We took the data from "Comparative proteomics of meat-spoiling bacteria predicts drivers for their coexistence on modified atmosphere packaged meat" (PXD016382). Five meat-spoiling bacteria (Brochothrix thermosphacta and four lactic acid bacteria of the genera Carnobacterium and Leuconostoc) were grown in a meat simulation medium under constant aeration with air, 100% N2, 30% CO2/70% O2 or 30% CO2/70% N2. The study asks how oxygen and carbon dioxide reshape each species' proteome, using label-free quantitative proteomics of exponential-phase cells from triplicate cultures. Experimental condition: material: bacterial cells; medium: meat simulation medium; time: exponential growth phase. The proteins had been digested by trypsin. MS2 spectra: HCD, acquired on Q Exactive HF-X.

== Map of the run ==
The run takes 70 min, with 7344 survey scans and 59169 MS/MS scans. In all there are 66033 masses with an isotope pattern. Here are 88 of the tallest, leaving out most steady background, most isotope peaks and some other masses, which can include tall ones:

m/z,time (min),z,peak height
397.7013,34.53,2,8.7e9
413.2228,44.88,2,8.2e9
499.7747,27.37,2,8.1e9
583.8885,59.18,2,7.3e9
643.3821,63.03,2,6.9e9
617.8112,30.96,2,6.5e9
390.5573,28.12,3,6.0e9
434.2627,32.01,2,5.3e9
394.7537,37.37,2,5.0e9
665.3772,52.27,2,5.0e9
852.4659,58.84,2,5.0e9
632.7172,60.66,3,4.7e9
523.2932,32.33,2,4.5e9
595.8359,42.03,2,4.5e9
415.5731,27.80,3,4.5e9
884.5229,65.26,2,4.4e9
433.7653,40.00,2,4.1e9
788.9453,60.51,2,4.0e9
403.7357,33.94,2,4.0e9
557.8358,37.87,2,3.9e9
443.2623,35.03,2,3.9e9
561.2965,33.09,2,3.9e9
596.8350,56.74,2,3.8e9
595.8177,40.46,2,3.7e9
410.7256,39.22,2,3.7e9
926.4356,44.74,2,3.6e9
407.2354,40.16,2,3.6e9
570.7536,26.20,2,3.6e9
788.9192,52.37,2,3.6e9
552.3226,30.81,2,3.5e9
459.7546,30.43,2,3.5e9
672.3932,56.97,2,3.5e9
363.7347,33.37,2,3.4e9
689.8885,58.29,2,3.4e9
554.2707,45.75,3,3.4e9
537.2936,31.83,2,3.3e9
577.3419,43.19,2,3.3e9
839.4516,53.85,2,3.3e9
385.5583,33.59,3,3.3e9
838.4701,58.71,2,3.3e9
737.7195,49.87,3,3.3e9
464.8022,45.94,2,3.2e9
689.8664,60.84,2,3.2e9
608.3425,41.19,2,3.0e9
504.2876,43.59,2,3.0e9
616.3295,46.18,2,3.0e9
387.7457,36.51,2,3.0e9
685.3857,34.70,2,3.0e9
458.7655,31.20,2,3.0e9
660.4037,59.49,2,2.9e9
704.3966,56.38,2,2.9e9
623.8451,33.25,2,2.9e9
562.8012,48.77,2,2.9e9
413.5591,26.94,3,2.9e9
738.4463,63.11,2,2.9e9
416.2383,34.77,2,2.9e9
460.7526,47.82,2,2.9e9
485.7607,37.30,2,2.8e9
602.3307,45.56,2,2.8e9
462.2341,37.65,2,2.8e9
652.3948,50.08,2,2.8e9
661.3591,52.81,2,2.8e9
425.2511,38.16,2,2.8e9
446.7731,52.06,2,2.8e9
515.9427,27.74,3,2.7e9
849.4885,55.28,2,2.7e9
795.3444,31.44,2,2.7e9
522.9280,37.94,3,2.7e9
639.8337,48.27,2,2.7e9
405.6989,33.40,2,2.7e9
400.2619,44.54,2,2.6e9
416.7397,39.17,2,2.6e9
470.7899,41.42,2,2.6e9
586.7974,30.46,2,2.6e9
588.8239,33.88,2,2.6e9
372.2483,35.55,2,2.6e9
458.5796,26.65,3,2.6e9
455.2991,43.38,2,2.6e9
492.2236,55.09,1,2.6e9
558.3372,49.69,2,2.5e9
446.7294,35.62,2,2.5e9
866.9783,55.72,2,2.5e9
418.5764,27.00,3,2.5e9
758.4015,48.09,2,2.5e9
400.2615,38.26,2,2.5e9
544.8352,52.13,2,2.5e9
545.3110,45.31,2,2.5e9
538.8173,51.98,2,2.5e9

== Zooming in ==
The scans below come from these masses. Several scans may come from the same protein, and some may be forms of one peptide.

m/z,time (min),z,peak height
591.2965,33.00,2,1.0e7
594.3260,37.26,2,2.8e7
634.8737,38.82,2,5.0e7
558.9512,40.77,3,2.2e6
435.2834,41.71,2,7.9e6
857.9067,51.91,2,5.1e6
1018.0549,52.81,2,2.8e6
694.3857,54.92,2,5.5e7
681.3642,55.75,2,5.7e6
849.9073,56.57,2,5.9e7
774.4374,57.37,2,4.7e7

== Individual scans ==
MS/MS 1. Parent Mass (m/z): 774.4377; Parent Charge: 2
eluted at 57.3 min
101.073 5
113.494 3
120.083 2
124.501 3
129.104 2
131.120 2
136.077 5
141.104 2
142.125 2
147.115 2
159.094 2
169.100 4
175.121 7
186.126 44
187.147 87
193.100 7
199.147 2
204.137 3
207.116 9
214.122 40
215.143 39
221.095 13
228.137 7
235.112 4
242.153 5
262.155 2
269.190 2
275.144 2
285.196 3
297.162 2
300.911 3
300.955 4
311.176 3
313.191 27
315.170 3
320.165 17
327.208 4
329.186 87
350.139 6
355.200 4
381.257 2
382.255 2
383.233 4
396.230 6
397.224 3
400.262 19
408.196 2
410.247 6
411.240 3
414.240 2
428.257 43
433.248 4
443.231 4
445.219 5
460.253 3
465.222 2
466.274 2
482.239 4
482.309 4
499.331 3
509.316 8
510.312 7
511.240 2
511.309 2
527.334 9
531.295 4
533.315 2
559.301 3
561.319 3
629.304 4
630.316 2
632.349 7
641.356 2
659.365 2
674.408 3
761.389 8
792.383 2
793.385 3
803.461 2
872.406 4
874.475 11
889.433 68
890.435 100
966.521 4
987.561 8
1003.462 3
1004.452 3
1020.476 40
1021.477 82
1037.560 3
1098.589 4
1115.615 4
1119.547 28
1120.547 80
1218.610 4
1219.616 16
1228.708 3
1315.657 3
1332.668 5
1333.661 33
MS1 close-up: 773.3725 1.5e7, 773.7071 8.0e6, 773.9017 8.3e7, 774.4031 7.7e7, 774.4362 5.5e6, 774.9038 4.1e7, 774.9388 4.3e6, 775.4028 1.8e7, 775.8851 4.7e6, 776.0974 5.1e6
Call: GYVLQLLETAQQGK (prob. 90%)
Source protein: tRNA modification GTPase MnmE (mnmE, A0A1D2M074)
Peak labels: 186.126 = y2-H2O, 320.165 = b3, 221.095 = b2, 874.475 = y8, 761.389 = y7, 987.561 = y9, 193.100 = a2, 632.349 = y6, 101.073 = Imm-Q, 136.077 = Imm-Y, 531.295 = y5, 1098.589 = y10-NH3, 1115.615 = y10, 433.248 = b4, 443.231 = y4-NH3, 1228.708 = y11, 460.253 = y4, 315.170 = y3-NH3, 204.137 = y2, 129.104 = y1-H2O, 147.115 = y1
Probably mixed in: TINVVMPYFGYSR/2 at m/z 773.90, with 175.121 = y1, 215.143 = b2, 262.155 = y2, 329.186 = b3, 428.257 = b4, 482.239 = y4, 792.383 = y6, 889.433 = y7, 1020.476 = y8, 1119.547 = y9, 1218.610 = y10

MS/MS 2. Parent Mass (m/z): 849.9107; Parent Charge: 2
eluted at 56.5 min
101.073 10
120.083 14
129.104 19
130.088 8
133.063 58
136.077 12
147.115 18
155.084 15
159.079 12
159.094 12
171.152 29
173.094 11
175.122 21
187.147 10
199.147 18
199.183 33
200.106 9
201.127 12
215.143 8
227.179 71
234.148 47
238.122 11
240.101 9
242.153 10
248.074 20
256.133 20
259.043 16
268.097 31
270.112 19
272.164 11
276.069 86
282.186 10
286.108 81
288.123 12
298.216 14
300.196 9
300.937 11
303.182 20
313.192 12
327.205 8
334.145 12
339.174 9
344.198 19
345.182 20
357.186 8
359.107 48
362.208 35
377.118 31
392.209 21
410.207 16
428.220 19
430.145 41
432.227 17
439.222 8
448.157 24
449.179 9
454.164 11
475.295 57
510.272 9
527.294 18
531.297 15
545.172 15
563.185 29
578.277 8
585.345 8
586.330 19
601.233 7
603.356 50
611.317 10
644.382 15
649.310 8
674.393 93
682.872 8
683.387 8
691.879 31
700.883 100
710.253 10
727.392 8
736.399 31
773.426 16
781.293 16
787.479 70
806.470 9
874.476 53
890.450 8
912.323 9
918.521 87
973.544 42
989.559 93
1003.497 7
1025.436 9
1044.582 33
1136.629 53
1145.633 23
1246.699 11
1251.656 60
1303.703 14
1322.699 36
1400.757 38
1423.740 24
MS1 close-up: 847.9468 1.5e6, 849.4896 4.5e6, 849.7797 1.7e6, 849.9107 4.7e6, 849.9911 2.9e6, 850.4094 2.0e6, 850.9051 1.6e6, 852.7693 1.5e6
Call: DC(+57.02)TADFAMLAQLQSK (prob. 99%)
Source protein: 4-hydroxy-tetrahydrodipicolinate synthase (dapA, A0A1D2KR53)
Peak labels: 989.559 = y9, 674.393 = y6, 918.521 = y8, 276.069 = b2, 787.479 = y7, 1251.656 = y11, 475.295 = y4, 1136.629 = y10, 603.356 = y5, 359.107 = b3-H2O, 234.148 = y2, 430.145 = b4-H2O, 1322.699 = y12, 362.208 = y3, 377.118 = b3, 563.185 = b5, 1423.740 = y13, 448.157 = b4, 345.182 = y3-NH3, 248.074 = a2, 344.198 = y3-H2O, 586.330 = y5-NH3, 270.112 = TAD-H2O internal, 129.104 = y1-H2O, 147.115 = y1, 781.293 = b7, 155.084 = TA-H2O internal, 545.172 = b5-H2O, 120.083 = Imm-F, 313.192 = LAQ internal, 288.123 = TAD internal, 334.145 = ADF internal, 173.094 = TA internal, 242.153 = QL internal, 101.073 = Imm-Q, 710.253 = b6, 200.106 = AQ internal, 585.345 = y5-H2O, 130.088 = y1-NH3
Probably mixed in: LLAPGTTAVTELVEQR/2 at m/z 849.49, with 175.122 = y1, 227.179 = b2, 298.216 = b3, 303.182 = y2, 432.227 = y3, 531.297 = y4, 644.382 = y5, 773.426 = y6, 874.476 = y7, 973.544 = y8, 1044.582 = y9, 1145.633 = y10, 1303.703 = y12, 1400.757 = y13

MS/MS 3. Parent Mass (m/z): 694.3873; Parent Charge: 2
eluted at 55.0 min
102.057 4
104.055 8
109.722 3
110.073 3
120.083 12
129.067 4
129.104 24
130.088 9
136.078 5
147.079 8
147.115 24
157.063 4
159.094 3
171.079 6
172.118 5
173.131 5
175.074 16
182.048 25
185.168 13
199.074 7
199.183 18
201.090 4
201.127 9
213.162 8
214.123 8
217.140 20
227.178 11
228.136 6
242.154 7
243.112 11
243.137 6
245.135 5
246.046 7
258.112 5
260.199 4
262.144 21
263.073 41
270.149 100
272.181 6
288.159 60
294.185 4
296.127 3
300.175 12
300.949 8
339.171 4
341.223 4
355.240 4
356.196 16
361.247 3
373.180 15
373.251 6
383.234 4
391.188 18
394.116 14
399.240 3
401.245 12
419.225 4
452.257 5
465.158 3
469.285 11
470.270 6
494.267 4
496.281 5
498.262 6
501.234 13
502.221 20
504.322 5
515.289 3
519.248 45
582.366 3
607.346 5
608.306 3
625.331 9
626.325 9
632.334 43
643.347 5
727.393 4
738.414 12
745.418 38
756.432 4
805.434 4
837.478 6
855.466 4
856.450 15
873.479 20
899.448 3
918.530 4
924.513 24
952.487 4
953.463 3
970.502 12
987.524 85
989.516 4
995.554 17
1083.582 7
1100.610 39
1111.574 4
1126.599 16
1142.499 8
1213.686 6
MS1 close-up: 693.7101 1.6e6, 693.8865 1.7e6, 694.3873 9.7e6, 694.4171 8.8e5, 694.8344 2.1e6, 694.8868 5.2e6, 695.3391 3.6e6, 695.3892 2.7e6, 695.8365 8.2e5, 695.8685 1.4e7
Call: SSLLNQLIQEDK (prob. 99%)
Source protein: tRNA modification GTPase MnmE (mnmE, A0A1D2M074)
Peak labels: 270.149 = b3-H2O, 987.524 = y8, 288.159 = b3, 519.248 = y4, 632.334 = y5, 1100.610 = y9, 745.418 = y6, 129.104 = y1-H2O, 147.115 = y1, 262.144 = y2, 502.221 = y4-NH3, 873.479 = y7, 391.188 = y3, 199.183 = LL-CO internal, 356.196 = LNQ internal, 175.074 = b2, 856.450 = y7-NH3, 373.180 = y3-H2O, 501.234 = y4-H2O, 970.502 = y8-NH3, 401.245 = b4, 243.112 = NQ internal, 469.285 = LLNQ internal, 227.178 = LL internal, 626.325 = b6-NH3, 201.127 = SL internal, 130.088 = y1-NH3, 147.079 = a2, 242.154 = QL internal, 1083.582 = y9-NH3, 228.136 = LN internal, 498.262 = b5-NH3, 373.251 = a4, 1213.686 = y10, 643.347 = b6, 258.112 = QE internal, 173.131 = SL-CO internal, 607.346 = y10++, 756.432 = b7, 355.240 = QLI internal, 855.466 = y7-H2O, 383.234 = b4-H2O, 157.063 = b2-H2O, 102.057 = Imm-E, 341.223 = LLN internal, 494.267 = y8++, 515.289 = b5
Probably mixed in: DM(+15.99)MASVLETTFK/2 at m/z 694.84, with 263.073 = b2, 294.185 = y2, 394.116 = b3, 496.281 = y4, 625.331 = y5, 738.414 = y6, 837.478 = y7, 924.513 = y8, 995.554 = y9, 1126.599 = y10

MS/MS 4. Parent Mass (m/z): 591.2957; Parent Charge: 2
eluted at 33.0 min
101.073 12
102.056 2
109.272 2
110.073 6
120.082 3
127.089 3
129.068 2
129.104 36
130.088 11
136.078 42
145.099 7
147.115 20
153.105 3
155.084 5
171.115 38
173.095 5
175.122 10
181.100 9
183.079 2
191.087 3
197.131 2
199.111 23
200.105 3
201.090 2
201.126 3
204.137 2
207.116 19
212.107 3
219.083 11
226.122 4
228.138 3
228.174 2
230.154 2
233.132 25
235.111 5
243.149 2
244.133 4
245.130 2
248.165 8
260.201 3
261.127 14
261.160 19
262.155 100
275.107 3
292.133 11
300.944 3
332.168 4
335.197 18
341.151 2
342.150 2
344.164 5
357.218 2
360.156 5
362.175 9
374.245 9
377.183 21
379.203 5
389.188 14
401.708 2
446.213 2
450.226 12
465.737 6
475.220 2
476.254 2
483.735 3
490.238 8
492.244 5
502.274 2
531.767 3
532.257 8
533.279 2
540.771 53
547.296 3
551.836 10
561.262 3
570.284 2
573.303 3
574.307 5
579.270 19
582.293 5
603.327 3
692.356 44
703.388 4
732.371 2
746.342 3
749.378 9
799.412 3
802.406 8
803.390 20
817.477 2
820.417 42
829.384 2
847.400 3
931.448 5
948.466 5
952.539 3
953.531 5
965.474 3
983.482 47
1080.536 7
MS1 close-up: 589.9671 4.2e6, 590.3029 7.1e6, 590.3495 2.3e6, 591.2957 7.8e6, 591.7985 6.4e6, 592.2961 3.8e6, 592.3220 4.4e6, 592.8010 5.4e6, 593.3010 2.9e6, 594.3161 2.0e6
Call: TPYQLEDSTK (prob. 99%)
Source protein: Beta-glucoside operon antiterminator (BTBSAS_170015, A0A1D2KEJ8)
Peak labels: 540.771 = y9++, 983.482 = y8, 692.356 = y6, 136.078 = Imm-Y, 820.417 = y7, 171.115 = a2, 129.104 = y1-H2O, 233.132 = PY-CO internal, 199.111 = b2, 147.115 = y1, 803.390 = y7-NH3, 579.270 = y5, 335.197 = y3, 389.188 = PYQ internal, 261.127 = PY internal, 450.226 = y4, 101.073 = Imm-Q, 292.133 = YQ internal, 130.088 = y1-NH3, 181.100 = b2-H2O, 362.175 = b3, 802.406 = y7-H2O, 248.165 = y2, 490.238 = b4, 532.257 = y9-NH3++, 1080.536 = y9, 344.164 = b3-H2O, 582.293 = precursor-H2O++, 492.244 = y8++, 847.400 = b7, 746.342 = PYQLED internal, 603.327 = b5, 561.262 = y5-H2O, 965.474 = y8-H2O, 483.735 = y8-NH3++, 531.767 = y9-H2O++, 502.274 = PYQL internal, 401.708 = y7-H2O++, 732.371 = b6, 230.154 = y2-H2O, 102.056 = Imm-E, 829.384 = b7-H2O

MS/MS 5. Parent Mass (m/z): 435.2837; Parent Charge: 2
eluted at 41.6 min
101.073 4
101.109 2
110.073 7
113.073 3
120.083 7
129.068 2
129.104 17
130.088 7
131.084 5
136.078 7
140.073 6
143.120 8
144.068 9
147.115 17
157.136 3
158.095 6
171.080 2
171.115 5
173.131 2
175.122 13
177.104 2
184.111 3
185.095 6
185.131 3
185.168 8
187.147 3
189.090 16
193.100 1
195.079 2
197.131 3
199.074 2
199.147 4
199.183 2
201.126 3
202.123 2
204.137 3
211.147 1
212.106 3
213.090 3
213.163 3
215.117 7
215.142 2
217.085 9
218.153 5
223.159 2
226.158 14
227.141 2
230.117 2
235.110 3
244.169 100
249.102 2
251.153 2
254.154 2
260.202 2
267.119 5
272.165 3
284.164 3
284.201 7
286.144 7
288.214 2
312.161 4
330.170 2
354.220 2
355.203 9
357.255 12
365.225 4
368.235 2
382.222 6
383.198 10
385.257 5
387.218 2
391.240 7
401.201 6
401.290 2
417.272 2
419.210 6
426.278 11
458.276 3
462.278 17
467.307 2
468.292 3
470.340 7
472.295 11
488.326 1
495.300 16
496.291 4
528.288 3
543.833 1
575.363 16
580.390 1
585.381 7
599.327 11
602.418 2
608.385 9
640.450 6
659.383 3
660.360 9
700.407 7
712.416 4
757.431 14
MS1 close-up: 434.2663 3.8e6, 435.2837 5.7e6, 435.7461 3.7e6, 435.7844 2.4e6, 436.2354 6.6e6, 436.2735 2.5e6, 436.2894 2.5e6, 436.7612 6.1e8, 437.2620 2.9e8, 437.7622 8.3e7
Call: QTGLIIPK (prob. 99%)
Source protein: Beta-glucoside operon antiterminator (BTBSAS_170015, A0A1D2KEJ8)
Peak labels: 244.169 = y2, 129.104 = y1-H2O, 147.115 = y1, 495.300 = b5-H2O, 226.158 = y2-H2O, 357.255 = y3, 426.278 = precursor-H2O++, 383.198 = b4-NH3, 608.385 = b6-H2O, 130.088 = y1-NH3, 284.201 = GLI internal, 470.340 = y4, 640.450 = y6, 101.073 = a1, 212.106 = b2-H2O, 213.090 = b2-NH3, 272.165 = TGL internal, 202.123 = a2, 227.141 = y2-NH3, 230.117 = b2, 101.109 = Imm-K, 254.154 = TGL-H2O internal

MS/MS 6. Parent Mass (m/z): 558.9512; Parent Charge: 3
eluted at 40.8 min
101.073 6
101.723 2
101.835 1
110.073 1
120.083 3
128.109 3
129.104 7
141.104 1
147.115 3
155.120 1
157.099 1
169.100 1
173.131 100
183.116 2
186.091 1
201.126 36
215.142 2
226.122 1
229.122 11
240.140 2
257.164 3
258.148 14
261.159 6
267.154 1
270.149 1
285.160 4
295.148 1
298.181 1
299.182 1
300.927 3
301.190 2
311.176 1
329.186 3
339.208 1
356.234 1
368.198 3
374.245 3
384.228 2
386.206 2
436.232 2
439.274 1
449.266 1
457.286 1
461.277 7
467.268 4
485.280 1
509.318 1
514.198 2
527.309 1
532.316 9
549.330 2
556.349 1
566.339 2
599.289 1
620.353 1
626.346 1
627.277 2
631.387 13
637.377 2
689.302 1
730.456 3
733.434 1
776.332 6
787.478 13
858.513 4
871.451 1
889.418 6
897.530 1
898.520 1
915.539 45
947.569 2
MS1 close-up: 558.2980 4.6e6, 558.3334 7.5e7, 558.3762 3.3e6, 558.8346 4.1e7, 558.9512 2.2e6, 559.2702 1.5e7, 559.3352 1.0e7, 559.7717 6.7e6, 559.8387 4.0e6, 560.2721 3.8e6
Call: none found

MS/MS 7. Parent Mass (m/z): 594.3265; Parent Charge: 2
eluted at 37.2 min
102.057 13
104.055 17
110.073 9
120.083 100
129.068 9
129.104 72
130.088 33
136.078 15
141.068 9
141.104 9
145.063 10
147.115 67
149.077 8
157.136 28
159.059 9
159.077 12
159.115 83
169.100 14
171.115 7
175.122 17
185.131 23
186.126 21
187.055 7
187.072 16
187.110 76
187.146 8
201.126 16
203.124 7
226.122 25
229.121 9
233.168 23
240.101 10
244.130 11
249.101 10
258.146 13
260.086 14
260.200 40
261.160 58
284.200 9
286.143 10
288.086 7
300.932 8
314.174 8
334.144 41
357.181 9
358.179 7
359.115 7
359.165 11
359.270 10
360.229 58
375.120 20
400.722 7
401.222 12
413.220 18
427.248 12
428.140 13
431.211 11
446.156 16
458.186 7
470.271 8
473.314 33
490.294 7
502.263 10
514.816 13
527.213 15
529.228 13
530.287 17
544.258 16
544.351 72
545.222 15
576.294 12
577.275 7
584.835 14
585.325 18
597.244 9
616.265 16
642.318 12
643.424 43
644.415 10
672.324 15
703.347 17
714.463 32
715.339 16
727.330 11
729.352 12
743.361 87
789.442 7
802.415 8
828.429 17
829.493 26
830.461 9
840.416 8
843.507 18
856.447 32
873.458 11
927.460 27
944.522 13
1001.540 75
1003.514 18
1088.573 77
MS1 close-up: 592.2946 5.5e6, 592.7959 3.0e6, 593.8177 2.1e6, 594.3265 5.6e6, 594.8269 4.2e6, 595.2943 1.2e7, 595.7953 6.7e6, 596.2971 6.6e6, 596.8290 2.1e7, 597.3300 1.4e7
Call: VSGDDAVAIVNK (prob. 99%)
Source protein: tRNA modification GTPase MnmE (mnmE, A0A1D2M074)
Peak labels: 159.115 = a2, 1088.573 = y11, 187.110 = b2, 1001.540 = y10, 544.351 = y5, 129.104 = y1-H2O, 147.115 = y1, 360.229 = y3, 261.160 = y2, 643.424 = y6, 473.314 = y4, 130.088 = y1-NH3, 714.463 = y7, 157.136 = AI-CO internal, 829.493 = y8, 226.122 = b3-H2O, 185.131 = AI internal, 375.120 = SGDD internal, 585.325 = precursor-H2O++, 828.429 = b9, 715.339 = b8, 187.072 = DA internal, 545.222 = b6, 527.213 = b6-H2O, 169.100 = b2-H2O, 944.522 = y9, 159.077 = DA-CO internal, 244.130 = b3, 359.165 = b4, 286.143 = DAV internal, 145.063 = SG internal, 357.181 = DAVA internal, 284.200 = VAI internal, 288.086 = GDD internal, 171.115 = AV internal

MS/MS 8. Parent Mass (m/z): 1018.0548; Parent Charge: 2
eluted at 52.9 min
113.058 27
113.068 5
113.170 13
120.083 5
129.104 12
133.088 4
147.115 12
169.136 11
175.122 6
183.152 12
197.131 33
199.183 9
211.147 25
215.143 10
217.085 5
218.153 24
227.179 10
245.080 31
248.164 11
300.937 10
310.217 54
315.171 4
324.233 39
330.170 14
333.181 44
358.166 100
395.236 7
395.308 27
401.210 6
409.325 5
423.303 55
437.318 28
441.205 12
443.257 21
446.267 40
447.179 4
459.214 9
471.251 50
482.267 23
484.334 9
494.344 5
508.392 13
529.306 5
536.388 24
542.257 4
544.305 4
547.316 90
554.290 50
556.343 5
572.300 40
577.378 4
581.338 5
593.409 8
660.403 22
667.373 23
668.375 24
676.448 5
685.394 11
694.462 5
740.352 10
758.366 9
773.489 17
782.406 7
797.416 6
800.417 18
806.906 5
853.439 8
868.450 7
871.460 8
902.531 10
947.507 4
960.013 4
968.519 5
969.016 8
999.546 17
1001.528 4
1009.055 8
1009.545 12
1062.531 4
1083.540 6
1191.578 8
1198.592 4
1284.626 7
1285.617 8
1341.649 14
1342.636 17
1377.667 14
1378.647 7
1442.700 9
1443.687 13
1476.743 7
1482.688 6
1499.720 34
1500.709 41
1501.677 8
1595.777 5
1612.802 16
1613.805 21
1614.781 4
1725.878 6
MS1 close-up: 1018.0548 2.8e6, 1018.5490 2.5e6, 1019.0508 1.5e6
Call: VPIILGTGSNNTAESVSFTK (prob. 99%)
Source protein: 4-hydroxy-tetrahydrodipicolinate synthase (dapA, A0A1D2KR53)
Peak labels: 423.303 = b4, 310.217 = b3, 324.233 = PII internal, 1499.720 = y15, 197.131 = b2, 437.318 = PIIL internal, 395.308 = a4, 668.375 = y6, 536.388 = b5, 482.267 = y4, 1613.805 = y16 M+1, 1612.802 = y16, 1341.649 = y13, 508.392 = a5, 1009.545 = precursor-NH3++, 147.115 = y1, 129.104 = y1-H2O, 169.136 = a2, 248.164 = y2, 1442.700 = y14, 969.016 = y19++ M+1, 593.409 = b6, 1009.055 = precursor-H2O++, 395.236 = y3, 868.450 = y8, 1284.626 = y12, 1083.540 = y10, 1482.688 = y15-NH3, 797.416 = y7, 1725.878 = y17, 581.338 = y5, 694.462 = b7, 676.448 = b7-H2O, 968.519 = y19++, 120.083 = Imm-F, 494.344 = PIILG internal, 1595.777 = y16-NH3, 806.906 = y16++, 960.013 = y19-NH3++

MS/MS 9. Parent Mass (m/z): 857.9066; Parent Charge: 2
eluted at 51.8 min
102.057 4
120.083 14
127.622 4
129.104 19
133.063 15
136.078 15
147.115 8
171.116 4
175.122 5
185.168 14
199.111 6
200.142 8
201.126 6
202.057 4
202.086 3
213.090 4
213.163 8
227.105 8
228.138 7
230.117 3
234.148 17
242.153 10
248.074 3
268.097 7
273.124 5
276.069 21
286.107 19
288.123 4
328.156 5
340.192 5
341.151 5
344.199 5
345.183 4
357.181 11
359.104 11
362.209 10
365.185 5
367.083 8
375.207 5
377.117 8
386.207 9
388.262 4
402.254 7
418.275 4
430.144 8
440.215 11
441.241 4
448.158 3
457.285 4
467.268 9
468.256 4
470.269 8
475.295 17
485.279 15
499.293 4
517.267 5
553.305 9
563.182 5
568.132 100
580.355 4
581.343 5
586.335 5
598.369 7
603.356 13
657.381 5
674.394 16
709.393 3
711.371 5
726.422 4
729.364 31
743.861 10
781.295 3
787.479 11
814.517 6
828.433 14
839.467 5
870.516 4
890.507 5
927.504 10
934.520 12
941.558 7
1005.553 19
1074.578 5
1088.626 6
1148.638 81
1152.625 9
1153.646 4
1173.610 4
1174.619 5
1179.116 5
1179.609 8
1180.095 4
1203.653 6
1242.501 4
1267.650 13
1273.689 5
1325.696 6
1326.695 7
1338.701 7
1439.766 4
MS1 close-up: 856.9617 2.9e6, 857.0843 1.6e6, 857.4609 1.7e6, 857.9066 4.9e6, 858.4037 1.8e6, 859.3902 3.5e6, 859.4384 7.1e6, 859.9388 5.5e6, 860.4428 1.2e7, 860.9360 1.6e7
Compared with scan 2, this peptide measures about 15.99 Da heavier. Shared peaks include scan 2's b7, y1, y2, y3, y4, y5, y6 and y7. Shifted by that mass: scan 2's y8 to 934.520, y9 to 1005.553, y10 to 1152.625, y11 to 1267.650, y12 to 1338.701.
Call: DC(+57.02)TADFAM(+15.99)LAQLQSK (prob. 99%)
Source protein: 4-hydroxy-tetrahydrodipicolinate synthase (dapA, A0A1D2KR53)
Peak labels: 276.069 = b2, 1005.553 = y9, 129.104 = y1-H2O, 234.148 = y2, 475.295 = y4, 674.394 = y6, 120.083 = Imm-F, 603.356 = y5, 1267.650 = y11, 934.520 = y8, 359.104 = b3-H2O, 787.479 = y7, 362.209 = y3, 1152.625 = y10, 430.144 = b4-H2O, 377.117 = b3, 147.115 = y1, 1338.701 = y12, 941.558 = y9-CH4SO, 1088.626 = y10-CH4SO, 1203.653 = y11-CH4SO, 563.182 = b5, 344.199 = y3-H2O, 711.371 = y13-H2O++, 586.335 = y5-NH3, 870.516 = y8-CH4SO, 288.123 = TAD internal, 457.285 = y4-H2O, 345.183 = y3-NH3, 781.295 = b7, 448.158 = b4, 248.074 = a2

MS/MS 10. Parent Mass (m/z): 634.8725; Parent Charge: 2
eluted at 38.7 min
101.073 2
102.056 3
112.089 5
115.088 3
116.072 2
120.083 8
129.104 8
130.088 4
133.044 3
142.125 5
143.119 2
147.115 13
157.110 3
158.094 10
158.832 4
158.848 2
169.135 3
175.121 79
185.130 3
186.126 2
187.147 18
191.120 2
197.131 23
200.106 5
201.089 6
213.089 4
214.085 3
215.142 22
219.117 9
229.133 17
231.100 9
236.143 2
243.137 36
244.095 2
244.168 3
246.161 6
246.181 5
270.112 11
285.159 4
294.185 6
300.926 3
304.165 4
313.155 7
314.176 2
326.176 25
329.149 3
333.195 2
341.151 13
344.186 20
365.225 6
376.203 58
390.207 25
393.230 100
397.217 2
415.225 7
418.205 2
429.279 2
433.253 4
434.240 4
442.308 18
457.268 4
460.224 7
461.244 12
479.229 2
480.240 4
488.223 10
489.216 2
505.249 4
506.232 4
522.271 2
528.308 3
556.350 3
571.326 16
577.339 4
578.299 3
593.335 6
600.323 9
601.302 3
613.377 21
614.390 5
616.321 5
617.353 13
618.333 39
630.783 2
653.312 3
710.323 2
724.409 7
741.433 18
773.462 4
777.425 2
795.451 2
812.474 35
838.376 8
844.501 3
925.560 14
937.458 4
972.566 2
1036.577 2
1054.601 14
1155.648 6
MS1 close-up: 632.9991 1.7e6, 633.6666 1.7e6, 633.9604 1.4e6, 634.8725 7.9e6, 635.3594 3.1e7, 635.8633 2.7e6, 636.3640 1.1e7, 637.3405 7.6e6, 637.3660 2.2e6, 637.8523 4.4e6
Call: ITELAQGNPVVK (prob. 99%)
Source protein: tRNA modification GTPase MnmE (mnmE, A0A1D2M074)
Peak labels: 812.474 = y8, 326.176 = b3-H2O, 197.131 = b2-H2O, 215.142 = b2, 613.377 = y6, 344.186 = b3, 741.433 = y7, 187.147 = a2, 442.308 = y4, 925.560 = y9, 1054.601 = y10, 147.115 = y1, 129.104 = y1-H2O, 415.225 = TELA internal, 724.409 = y7-NH3, 1155.648 = y11, 246.181 = y2, 130.088 = y1-NH3, 457.268 = b4, 102.056 = Imm-E, 556.350 = y5, 528.308 = b5, 314.176 = ELA internal, 101.073 = Imm-Q, 429.279 = a4, 1036.577 = y10-H2O, 795.451 = y8-NH3

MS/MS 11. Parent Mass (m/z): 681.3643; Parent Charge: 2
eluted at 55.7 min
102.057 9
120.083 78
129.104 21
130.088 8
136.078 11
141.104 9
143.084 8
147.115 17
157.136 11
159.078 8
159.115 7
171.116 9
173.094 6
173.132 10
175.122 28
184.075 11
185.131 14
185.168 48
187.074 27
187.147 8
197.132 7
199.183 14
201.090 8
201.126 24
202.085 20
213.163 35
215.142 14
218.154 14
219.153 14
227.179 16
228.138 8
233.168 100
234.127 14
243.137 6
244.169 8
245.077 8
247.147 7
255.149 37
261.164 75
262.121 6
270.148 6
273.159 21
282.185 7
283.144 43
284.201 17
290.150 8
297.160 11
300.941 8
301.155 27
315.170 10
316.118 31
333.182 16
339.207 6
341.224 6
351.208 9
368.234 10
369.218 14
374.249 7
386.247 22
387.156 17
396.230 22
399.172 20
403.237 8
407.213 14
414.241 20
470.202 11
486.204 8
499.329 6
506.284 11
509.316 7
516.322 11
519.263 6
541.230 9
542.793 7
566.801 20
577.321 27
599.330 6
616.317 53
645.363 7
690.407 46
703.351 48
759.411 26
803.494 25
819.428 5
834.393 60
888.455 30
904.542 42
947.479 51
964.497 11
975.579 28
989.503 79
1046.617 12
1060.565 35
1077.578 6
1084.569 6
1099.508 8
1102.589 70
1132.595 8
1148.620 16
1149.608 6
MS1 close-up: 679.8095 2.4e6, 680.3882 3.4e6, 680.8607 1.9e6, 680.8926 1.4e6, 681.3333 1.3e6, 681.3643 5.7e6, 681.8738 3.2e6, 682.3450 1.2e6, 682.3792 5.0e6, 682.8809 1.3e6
Call: ADEAATILAVTMR (prob. 90%)
Source protein: Uncharacterized protein (CNY62_02495, A0A1D2K9E6)
Peak labels: 690.407 = y6, 904.542 = y8, 316.118 = b3, 975.579 = y9, 175.122 = y1, 187.074 = b2, 577.321 = y5, 803.494 = y7, 387.156 = b4, 407.213 = y3, 1046.617 = y10, 506.284 = y4, 102.057 = Imm-E, 541.230 = b6-H2O, 159.078 = a2
Probably mixed in: GGSVLLMSPWDAK/2 at m/z 680.85, with 147.115 = y1, 202.085 = b3, 218.154 = y2, 301.155 = b4, 333.182 = y3, 414.241 = b5, 519.263 = y4, 616.317 = y5, 703.351 = y6, 834.393 = y7, 947.479 = y8, 1060.565 = y9

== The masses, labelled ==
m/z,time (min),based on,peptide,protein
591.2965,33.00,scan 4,TPYQLEDSTK,Beta-glucoside operon antiterminator (A0A1D2KEJ8)
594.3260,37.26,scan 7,VSGDDAVAIVNK,mnmE
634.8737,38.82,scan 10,ITELAQGNPVVK,mnmE
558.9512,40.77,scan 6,not assigned,-
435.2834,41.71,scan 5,QTGLIIPK,Beta-glucoside operon antiterminator (A0A1D2KEJ8)
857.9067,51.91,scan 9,DC(+57.02)TADFAM(+15.99)LAQLQSK,dapA
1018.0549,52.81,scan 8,VPIILGTGSNNTAESVSFTK,dapA
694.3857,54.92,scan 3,SSLLNQLIQEDK,mnmE
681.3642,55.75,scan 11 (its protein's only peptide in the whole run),ADEAATILAVTMR,Uncharacterized protein (A0A1D2K9E6) (rests on one peptide)
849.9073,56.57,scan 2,DC(+57.02)TADFAMLAQLQSK,dapA
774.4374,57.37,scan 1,GYVLQLLETAQQGK,mnmE

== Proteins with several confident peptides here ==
- Scans 1, 3, 7 and 10: 4 peptides of tRNA modification GTPase MnmE (mnmE, A0A1D2M074). These scans cover residues 24-35, 205-218, 237-248 and 350-361 of its 461 residues.
- Scans 2, 8 and 9: 2 peptides of 4-hydroxy-tetrahydrodipicolinate synthase (dapA, A0A1D2KR53). These scans cover residues 72-91 and 163-177 of its 294 residues.
- Scans 4 and 5: 2 peptides of Beta-glucoside operon antiterminator (BTBSAS_170015, A0A1D2KEJ8). These scans cover residues 34-43 and 139-146 of its 272 residues.